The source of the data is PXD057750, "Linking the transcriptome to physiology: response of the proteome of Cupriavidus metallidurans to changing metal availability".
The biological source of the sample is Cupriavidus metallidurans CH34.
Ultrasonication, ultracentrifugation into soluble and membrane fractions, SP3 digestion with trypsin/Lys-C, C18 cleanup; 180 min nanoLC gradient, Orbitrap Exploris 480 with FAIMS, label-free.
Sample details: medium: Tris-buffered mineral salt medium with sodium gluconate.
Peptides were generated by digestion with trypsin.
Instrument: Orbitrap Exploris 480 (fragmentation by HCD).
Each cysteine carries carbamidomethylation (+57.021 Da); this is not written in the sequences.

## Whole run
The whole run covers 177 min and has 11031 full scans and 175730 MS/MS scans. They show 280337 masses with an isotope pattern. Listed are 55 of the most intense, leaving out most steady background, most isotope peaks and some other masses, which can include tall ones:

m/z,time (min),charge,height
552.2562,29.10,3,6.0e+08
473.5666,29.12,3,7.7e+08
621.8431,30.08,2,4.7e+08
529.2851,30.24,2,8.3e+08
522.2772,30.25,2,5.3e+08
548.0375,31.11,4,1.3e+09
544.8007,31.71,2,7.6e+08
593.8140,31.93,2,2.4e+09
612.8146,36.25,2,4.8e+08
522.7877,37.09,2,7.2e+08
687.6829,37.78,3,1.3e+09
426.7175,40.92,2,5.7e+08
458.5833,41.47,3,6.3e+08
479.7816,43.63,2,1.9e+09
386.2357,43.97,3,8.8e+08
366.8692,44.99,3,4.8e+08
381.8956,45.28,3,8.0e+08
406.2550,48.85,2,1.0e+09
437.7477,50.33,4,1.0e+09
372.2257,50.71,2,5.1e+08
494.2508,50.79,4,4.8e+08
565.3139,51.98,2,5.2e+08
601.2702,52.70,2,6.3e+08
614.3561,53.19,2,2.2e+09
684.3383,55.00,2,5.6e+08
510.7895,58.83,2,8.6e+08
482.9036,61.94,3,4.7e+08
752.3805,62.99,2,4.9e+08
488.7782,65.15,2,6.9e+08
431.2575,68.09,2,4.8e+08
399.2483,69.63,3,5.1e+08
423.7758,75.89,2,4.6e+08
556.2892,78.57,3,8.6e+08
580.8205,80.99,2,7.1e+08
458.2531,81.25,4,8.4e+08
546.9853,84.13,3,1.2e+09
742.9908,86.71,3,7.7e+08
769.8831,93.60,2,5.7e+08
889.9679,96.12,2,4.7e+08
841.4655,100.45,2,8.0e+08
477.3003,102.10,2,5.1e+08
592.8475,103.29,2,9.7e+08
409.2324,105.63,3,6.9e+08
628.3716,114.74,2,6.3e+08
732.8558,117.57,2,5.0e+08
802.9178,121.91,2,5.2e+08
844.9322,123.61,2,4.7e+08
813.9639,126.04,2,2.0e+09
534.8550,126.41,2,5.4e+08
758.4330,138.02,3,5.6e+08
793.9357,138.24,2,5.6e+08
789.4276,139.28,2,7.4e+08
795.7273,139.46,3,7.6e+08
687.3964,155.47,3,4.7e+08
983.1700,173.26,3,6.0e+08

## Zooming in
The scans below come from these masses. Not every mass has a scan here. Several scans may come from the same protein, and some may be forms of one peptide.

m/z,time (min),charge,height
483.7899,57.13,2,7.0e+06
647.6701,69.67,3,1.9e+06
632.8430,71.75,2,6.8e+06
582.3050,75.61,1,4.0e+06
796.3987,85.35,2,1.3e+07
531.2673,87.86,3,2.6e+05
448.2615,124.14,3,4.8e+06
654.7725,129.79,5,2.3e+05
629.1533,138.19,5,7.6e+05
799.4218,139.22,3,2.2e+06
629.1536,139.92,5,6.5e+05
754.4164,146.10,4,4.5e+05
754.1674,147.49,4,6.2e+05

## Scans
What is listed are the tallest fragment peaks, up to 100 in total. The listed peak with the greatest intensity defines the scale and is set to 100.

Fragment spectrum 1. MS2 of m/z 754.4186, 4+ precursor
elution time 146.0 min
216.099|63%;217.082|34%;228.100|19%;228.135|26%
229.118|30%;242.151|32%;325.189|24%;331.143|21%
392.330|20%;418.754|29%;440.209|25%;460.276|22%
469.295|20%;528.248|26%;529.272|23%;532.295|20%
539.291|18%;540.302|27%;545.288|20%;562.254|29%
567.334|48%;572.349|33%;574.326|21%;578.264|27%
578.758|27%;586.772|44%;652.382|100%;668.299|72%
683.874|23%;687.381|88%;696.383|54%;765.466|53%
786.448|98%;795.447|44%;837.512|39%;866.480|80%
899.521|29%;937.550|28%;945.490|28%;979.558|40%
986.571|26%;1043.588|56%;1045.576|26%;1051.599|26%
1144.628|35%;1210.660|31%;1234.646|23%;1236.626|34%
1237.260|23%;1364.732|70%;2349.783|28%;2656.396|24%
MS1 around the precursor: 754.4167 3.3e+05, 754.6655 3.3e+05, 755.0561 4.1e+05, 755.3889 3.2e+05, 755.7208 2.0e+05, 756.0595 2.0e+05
ID: RPDAVIIATGSEVGLAVGAADALAVEGVHVR at M+1
Confidence: good, 90%
Interpreted peaks: int(AVG) at 228.14, int(GLA) at 242.15, b8^2 at 418.75, b9-18^2 at 460.28, b11-18^2 at 532.30, b5 at 539.29, y5 at 567.33, y11-18^2 at 574.33, b6 at 652.38, b14^2 at 683.87, y6 at 696.38, b7 at 765.47, y7 at 795.45, y8 at 866.48, b9 at 937.55, y9 at 979.56, b12 at 1210.66, y14 at 1364.73

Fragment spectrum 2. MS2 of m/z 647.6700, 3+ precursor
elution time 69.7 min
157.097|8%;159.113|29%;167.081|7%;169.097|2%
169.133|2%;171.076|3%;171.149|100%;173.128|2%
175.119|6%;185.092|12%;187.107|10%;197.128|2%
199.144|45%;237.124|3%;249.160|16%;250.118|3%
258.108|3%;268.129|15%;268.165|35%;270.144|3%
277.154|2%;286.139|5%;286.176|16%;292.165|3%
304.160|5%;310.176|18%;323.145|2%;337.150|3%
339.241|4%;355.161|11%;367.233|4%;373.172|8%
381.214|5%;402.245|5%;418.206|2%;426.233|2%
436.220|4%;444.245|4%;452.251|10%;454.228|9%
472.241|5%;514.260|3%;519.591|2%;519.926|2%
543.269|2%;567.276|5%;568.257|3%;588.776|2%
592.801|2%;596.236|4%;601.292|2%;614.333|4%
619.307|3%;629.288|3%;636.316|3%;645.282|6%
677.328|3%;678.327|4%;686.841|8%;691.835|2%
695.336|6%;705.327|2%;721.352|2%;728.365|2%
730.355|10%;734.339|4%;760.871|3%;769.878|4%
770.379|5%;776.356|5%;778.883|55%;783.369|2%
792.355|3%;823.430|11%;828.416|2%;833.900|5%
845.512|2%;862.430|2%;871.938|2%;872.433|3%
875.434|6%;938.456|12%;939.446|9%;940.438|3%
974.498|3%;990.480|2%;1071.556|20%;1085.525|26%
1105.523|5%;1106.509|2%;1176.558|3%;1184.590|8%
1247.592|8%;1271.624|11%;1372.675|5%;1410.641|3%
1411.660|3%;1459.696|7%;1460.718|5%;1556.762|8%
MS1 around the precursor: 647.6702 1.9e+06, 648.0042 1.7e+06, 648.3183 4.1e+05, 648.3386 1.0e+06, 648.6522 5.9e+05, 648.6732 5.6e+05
ID: VVSVPSTSVFDKQDAAYK
Confidence: firm, 99%
Interpreted peaks: int(PS-28) at 157.10, int(VS-28) at 159.11, int(PS-18) at 167.08, int(VS-18) at 169.10, int(VP-28) at 169.13, a2 at 171.15, int(PS) at 185.09, int(VS) at 187.11, int(VP) at 197.13, b2 at 199.14, int(DAA) at 258.11, int(PST-18) at 268.13, b3-18 at 268.17, int(PST) at 286.14, b3 at 286.18, y2-18 at 292.17, y2 at 310.18, b4-18 at 367.23, int(PSTS) at 373.17, y3 at 381.21, y4 at 452.25, int(PSTSV) at 472.24, y9^2 at 543.27, y5 at 567.28, y10^2 at 592.80, int(PSTSVF) at 619.31, y11^2 at 636.32, y6-18 at 677.33, y12-17^2 at 678.33, y12^2 at 686.84, y6 at 695.34, y13-18^2 at 721.35, y13^2 at 730.36, y14-18^2 at 769.88, y14-18^2 M+1 at 770.38, y14^2 at 778.88, y7 at 823.43, y15^2 at 828.42, y16^2 at 871.94, y16^2 M+1 at 872.43, y8 at 938.46, y9 at 1085.53, y10 at 1184.59, y11 at 1271.62, y12 at 1372.68, y13 at 1459.70, y14 at 1556.76

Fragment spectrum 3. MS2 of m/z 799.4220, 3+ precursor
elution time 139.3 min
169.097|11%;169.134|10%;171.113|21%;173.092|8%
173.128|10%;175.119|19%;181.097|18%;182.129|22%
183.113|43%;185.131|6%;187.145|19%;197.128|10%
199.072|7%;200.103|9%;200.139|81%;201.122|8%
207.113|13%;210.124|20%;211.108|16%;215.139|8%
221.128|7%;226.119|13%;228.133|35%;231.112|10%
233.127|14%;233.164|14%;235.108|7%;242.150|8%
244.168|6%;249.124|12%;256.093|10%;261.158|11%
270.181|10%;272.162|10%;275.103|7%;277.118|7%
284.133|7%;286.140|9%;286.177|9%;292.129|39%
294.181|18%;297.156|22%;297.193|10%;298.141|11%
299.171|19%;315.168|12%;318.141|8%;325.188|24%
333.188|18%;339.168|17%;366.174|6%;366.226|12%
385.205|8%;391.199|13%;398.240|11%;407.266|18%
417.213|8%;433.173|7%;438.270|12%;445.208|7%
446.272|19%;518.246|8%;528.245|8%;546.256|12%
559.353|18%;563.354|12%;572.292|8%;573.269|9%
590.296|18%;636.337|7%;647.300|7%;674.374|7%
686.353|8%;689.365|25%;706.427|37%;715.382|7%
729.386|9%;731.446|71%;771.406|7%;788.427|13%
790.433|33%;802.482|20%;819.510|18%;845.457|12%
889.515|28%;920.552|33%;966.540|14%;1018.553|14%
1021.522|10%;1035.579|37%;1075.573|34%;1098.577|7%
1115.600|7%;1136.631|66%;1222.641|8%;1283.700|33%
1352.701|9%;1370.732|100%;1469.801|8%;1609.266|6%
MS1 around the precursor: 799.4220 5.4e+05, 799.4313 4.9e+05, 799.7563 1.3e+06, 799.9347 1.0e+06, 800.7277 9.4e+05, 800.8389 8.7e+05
ID: YQVQAVVGIDTFGESAPAGVLFK
Confidence: firm, 99%
Interpreted peaks: int(PAG) at 226.12, int(AVV) at 270.18, b2-17 at 275.10, int(GID) at 286.14, b2 at 292.13, y2 at 294.18, int(APAG) at 297.16, int(VQA) at 299.17, int(PAGV) at 325.19, y7^2 at 366.23, int(VGID) at 385.21, b3 at 391.20, int(VQAV) at 398.24, y3 at 407.27, int(PAGVL) at 438.27, y5 at 563.35, b5-18 at 572.29, b5-17 at 573.27, b5 at 590.30, b6 at 689.37, y7 at 731.45, b7-17 at 771.41, b7 at 788.43, y8 at 802.48, b8 at 845.46, y9 at 889.52, y10 at 1018.55, y11 at 1075.57, y12 at 1222.64
Likely co-fragmented peptide: QVSFTDTIFIIGTR (2+, m/z 799.43): y1 at 175.12, b2 at 228.13, b3 at 315.17, y3 at 333.19, y4 at 446.27, y5 at 559.35, y6 at 706.43, y7 at 819.51, y8 at 920.55, y9 at 1035.58, y10 at 1136.63, y11 at 1283.70, y12 at 1370.73, y13 at 1469.80

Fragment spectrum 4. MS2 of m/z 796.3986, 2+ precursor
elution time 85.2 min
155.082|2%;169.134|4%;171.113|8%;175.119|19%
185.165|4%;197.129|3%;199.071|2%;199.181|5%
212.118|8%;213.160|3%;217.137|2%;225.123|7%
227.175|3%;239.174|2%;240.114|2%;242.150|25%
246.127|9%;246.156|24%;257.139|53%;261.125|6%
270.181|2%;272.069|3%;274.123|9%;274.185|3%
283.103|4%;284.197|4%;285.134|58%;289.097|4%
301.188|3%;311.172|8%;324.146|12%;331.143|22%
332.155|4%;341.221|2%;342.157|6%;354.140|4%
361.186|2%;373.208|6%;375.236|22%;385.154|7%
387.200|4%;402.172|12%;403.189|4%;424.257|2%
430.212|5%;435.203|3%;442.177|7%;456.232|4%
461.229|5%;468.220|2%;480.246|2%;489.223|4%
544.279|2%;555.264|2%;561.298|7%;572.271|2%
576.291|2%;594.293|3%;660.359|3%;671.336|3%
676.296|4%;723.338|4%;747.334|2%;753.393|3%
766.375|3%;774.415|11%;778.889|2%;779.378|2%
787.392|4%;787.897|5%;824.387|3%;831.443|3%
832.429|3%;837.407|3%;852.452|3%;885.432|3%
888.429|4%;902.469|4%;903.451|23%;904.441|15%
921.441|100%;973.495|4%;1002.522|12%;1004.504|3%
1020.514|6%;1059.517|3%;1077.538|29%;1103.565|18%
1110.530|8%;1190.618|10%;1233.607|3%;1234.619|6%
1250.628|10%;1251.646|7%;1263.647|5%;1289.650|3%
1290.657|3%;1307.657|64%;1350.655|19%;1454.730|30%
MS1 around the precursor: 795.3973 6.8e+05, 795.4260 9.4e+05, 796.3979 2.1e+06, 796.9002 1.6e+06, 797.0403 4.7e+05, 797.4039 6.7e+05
ID: HFGFTVENVADTVR
Confidence: firm, 99%
Interpreted peaks: int(VA) at 171.11, y1 at 175.12, a2 at 257.14, y2 at 274.19, b2 at 285.13, b3-18 at 324.15, b3 at 342.16, y3 at 375.24, a4 at 461.23, b4 at 489.22, y5-17 at 544.28, y5 at 561.30, y6 at 660.36, b6-18 at 671.34, y7 at 774.42, parent-18^2 at 787.39, parent-18^2 M+1 at 787.90, y8-18 at 885.43, y8 at 903.45, y9 at 1002.52, y10 at 1103.57, y11-17 at 1233.61, y11 at 1250.63, y12-18 at 1289.65, y12-18 M+1 at 1290.66, y12 at 1307.66, y13 at 1454.73

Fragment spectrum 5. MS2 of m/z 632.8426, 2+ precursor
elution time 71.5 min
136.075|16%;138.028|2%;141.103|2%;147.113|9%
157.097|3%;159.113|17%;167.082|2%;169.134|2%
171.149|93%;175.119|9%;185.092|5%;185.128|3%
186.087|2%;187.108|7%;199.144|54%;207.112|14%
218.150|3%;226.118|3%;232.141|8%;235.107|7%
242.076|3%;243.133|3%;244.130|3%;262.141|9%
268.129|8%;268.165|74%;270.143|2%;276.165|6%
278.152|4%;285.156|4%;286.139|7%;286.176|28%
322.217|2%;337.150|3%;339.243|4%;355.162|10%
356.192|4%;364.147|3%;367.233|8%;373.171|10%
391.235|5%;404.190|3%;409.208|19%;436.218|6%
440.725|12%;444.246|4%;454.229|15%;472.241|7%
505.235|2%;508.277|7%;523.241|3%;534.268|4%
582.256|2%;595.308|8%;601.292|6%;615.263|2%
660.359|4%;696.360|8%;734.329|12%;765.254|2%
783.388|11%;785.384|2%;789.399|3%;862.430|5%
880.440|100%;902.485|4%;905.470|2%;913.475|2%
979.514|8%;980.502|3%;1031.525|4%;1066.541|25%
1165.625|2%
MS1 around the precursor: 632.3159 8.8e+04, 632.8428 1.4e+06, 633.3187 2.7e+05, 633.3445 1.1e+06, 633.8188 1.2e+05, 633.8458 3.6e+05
Against scan 2, the neutral mass is about 676.32 Da lighter. The peaks in common include that scan's b2 and b3. Shifted by that mass: scan 2's y7 to 147.11 (y1 here), y8 to 262.14 (y2 here), y9 to 409.21 (y3 here), y10 to 508.28 (y4 here), y11 to 595.31 (y5 here).
ID: VVSVPSTSVFDK
Confidence: firm, 99%
Interpreted peaks: y1 at 147.11, int(PS-28) at 157.10, int(VS-28) at 159.11, int(PS-18) at 167.08, a2 at 171.15, int(PS) at 185.09, int(VS) at 187.11, b2 at 199.14, y2-18 at 244.13, y2 at 262.14, int(PST-18) at 268.13, b3-18 at 268.17, int(PST) at 286.14, b3 at 286.18, b4-18 at 367.23, int(PSTS) at 373.17, y3 at 409.21, y8^2 at 440.73, int(PSTSV) at 472.24, y4 at 508.28, y5 at 595.31, y6 at 696.36, y7 at 783.39, y8-18 at 862.43, y8 at 880.44, y9 at 979.51, y10 at 1066.54
Likely co-fragmented peptide: AYELEAELEAK (2+, m/z 633.32): y2 at 218.15, b2 at 235.11, y6 at 660.36, y7 at 789.40, y8 at 902.49, y9 at 1031.53

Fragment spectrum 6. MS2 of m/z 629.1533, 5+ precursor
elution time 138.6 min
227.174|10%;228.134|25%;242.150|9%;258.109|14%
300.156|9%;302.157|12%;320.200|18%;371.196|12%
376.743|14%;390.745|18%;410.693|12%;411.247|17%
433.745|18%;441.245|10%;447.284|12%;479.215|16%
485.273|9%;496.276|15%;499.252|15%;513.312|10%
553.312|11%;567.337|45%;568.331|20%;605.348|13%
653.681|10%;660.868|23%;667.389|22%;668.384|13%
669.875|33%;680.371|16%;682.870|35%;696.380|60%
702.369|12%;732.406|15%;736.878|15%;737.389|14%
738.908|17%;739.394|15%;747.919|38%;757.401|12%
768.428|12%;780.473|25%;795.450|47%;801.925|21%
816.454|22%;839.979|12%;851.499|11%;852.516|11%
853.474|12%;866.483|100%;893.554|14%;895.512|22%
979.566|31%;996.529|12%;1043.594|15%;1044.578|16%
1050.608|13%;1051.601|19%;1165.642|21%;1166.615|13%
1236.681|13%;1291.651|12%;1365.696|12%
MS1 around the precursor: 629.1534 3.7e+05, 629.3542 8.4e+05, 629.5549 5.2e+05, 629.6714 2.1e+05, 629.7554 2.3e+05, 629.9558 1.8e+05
ID: KRPDAVIIATGSEVGLAVGAADALAVEGVHVR
Confidence: firm, 99%
Interpreted peaks: int(II) at 227.17, int(AVG) at 228.13, int(GLA) at 242.15, int(AAD) at 258.11, int(DAL) at 300.16, int(ADAL) at 371.20, b7^2 at 390.75, y3 at 411.25, y8^2 at 433.75, b8^2 at 447.28, int(PDAVI) at 496.28, y5 at 567.34, b5 at 568.33, b12^2 at 605.35, b13-18^2 at 660.87, b6 at 667.39, b13^2 at 669.88, y14^2 at 682.87, y6 at 696.38, y15^2 at 732.41, b15-18^2 at 738.91, b15^2 at 747.92, b7 at 780.47, y7 at 795.45, b17^2 at 839.98, y8 at 866.48, b8 at 893.55, y9 at 979.57, y10 at 1050.61, y11 at 1165.64, y12 at 1236.68

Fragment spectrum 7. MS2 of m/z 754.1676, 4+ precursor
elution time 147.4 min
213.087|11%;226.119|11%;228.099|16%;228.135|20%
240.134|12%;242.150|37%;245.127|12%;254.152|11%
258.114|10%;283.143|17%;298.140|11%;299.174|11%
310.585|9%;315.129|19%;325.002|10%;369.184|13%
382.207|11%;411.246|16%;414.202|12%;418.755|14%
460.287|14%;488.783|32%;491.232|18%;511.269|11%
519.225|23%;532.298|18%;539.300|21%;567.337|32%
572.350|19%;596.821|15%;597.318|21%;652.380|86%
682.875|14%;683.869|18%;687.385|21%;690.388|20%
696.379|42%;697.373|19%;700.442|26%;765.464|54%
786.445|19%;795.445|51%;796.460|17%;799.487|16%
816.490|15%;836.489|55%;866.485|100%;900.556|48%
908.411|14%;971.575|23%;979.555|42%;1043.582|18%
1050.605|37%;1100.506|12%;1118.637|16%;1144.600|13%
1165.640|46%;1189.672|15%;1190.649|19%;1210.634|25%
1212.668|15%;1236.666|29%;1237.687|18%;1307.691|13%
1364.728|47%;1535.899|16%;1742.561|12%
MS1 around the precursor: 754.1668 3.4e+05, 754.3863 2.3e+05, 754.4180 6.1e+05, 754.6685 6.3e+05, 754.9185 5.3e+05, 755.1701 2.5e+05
Compared with scan 6, this peptide measures about 128.09 Da lighter. Recurring here: scan 6's y6, y7, y8, y9, y10, y11, y12 and y14^2. Moved by the same mass, divided by the ion's charge: that scan's b6 to 539.30 (b5 here), b7 to 652.38 (b6 here), b8 to 765.46 (b7 here), b15^2 to 683.87 (b14^2 here).
ID: RPDAVIIATGSEVGLAVGAADALAVEGVHVR
Confidence: firm, 99%
Interpreted peaks: int(PD) at 213.09, int(AVG) at 228.14, int(GLA) at 242.15, int(GAAD) at 315.13, b3 at 369.18, y3 at 411.25, b8^2 at 418.76, b10-18^2 at 488.78, b11-18^2 at 532.30, b5 at 539.30, y5 at 567.34, b12-18^2 at 596.82, b12-17^2 at 597.32, b6 at 652.38, y14^2 at 682.88, b14^2 at 683.87, y6 at 696.38, b7 at 765.46, y7 at 795.45, b8 at 836.49, y8 at 866.49, y9 at 979.56, y10 at 1050.61, y11 at 1165.64, b12 at 1210.63, y12 at 1236.67, y13 at 1307.69, y14 at 1364.73

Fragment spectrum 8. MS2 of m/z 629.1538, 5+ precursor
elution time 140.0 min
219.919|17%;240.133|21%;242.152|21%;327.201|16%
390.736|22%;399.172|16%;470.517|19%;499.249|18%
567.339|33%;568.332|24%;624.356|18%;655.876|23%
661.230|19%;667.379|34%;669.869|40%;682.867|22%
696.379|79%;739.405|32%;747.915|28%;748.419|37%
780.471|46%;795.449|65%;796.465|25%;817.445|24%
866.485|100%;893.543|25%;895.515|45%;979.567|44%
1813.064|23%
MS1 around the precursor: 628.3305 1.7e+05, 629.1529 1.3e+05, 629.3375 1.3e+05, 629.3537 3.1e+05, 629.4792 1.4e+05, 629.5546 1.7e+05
Same precursor as scan 6. Recurring here: that scan's b13^2, b15^2, y5, y6, y7, y8, y9 and y14^2.
ID: KRPDAVIIATGSEVGLAVGAADALAVEGVHVR
Confidence: good, 90%
Interpreted peaks: int(GLA) at 242.15, y9^3 at 327.20, b7^2 at 390.74, y5 at 567.34, b6 at 667.38, b13^2 at 669.87, y14^2 at 682.87, y6 at 696.38, b15-17^2 at 739.41, b15^2 at 747.92, b15^2 M+1 at 748.42, b7 at 780.47, y7 at 795.45, y8 at 866.49, b8 at 893.54, y9 at 979.57

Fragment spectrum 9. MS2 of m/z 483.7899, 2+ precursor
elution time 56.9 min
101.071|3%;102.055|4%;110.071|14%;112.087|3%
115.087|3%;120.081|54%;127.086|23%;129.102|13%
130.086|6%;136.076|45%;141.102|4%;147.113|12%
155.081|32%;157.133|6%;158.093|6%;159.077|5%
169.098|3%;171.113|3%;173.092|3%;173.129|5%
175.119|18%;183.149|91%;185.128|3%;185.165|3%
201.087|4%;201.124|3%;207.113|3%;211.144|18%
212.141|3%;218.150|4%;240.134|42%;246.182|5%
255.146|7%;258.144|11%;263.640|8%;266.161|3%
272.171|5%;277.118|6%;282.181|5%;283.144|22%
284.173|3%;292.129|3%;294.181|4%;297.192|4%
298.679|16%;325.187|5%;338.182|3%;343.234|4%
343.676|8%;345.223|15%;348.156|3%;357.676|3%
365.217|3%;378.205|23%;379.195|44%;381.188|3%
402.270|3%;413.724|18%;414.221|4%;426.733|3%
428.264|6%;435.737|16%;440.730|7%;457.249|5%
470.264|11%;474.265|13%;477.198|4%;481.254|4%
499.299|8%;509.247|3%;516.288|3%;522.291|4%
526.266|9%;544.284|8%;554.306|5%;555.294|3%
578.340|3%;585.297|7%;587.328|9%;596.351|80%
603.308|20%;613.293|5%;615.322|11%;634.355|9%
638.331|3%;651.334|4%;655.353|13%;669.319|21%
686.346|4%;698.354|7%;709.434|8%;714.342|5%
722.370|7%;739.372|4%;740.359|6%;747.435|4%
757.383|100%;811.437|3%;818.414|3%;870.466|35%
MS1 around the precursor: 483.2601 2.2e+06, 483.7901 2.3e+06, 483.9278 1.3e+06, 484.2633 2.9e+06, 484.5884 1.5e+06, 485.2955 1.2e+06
ID: ASVLPAGVPR
Confidence: firm, 99%
Interpreted peaks: immonium R-17 at 112.09, y1-17 at 158.09, b2 at 159.08, y1 at 175.12, b3-18 at 240.13, y2-17 at 255.15, b3 at 258.14, y2 at 272.17, y6^2 at 298.68, y4 at 428.26, y5 at 499.30, y7 at 709.43
Likely co-fragmented peptide: RATQSAIAEFEVK (3+, m/z 483.93): y1 at 147.11, y2 at 246.18, b4 at 457.25, y4 at 522.29, b5 at 544.28, b6 at 615.32, y5 at 651.33, y6 at 722.37

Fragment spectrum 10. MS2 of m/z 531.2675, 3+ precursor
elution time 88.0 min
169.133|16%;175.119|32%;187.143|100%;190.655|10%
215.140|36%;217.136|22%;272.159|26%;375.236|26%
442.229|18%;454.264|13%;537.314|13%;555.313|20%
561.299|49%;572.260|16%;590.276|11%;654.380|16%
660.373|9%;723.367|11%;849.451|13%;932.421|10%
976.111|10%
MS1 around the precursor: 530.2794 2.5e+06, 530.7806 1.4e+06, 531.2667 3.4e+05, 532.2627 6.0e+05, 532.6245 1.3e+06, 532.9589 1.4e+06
The same neutral mass as scan 4, at another charge, but 3 min later. The peaks in common include scan 4's y1, y3, y5 and y6.
ID: HFGFTVENVADTVR
Confidence: good, 90%
Interpreted peaks: y1 at 175.12, y3 at 375.24, int(VENV) at 442.23, y5 at 561.30, b5-18 at 572.26, b5 at 590.28, y6 at 660.37, b8 at 932.42

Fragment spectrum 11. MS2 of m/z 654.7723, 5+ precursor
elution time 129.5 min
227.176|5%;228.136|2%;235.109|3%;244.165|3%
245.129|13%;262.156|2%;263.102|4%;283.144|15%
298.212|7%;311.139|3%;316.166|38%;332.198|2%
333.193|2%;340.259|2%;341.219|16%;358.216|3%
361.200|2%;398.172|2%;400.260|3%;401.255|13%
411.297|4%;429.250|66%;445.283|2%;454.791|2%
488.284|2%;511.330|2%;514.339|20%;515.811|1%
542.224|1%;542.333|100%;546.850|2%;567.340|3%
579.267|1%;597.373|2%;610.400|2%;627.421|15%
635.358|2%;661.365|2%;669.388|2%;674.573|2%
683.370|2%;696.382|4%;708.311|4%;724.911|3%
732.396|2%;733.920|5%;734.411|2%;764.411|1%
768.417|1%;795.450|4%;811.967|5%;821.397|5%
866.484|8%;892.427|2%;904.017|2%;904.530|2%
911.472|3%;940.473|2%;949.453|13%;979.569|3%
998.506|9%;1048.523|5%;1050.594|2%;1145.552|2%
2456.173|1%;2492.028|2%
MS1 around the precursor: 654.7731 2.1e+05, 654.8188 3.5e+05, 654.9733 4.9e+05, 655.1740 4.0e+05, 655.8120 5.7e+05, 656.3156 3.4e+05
Compared with scan 8, the neutral mass is about 128.09 Da heavier. Shared peaks include scan 8's y5, y6, y7, y8 and y9. Shifted by that mass, divided by the ion's charge: scan 8's b7^2 to 454.79 (b8^2 here), b13^2 to 733.92 (b14^2 here), b15^2 to 811.97 (b16^2 here).
ID: KKRPDAVIIATGSEVGLAVGAADALAVEGVHVR
Confidence: good, 90%
Interpreted peaks: b9^3 at 341.22, b8^2 at 454.79, b9^2 at 511.33, b10^2 at 546.85, y5 at 567.34, b11^2 at 597.37, b13^2 at 669.39, y6 at 696.38, b14-18^2 at 724.91, y15^2 at 732.40, b14^2 at 733.92, y7 at 795.45, b16^2 at 811.97, y8 at 866.48, b18^2 at 904.02, y9 at 979.57, y10 at 1050.59

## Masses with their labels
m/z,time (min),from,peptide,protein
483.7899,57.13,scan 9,ASVLPAGVPR,cbbT2
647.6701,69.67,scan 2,VVSVPSTSVFDKQDAAYK,cbbT2
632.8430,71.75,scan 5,VVSVPSTSVFDK,cbbT2
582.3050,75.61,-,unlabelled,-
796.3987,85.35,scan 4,HFGFTVENVADTVR,cbbT2
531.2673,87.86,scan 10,HFGFTVENVADTVR,cbbT2
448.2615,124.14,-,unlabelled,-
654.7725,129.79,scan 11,KKRPDAVIIATGSEVGLAVGAADALAVEGVHVR,cbbT2
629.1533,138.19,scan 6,KRPDAVIIATGSEVGLAVGAADALAVEGVHVR,cbbT2
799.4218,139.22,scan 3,YQVQAVVGIDTFGESAPAGVLFK,cbbT2
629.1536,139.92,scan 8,KRPDAVIIATGSEVGLAVGAADALAVEGVHVR,cbbT2
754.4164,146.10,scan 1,RPDAVIIATGSEVGLAVGAADALAVEGVHVR at M+1,cbbT2
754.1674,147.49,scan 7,RPDAVIIATGSEVGLAVGAADALAVEGVHVR,cbbT2

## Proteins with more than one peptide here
- Scans 1, 2, 3, 4, 5, 6, 7, 8, 9, 10 and 11: 8 peptides of Transketolase (cbbT2, Q1LJ23). These scans cover residues 544-604 and 618-654 of its 659 residues.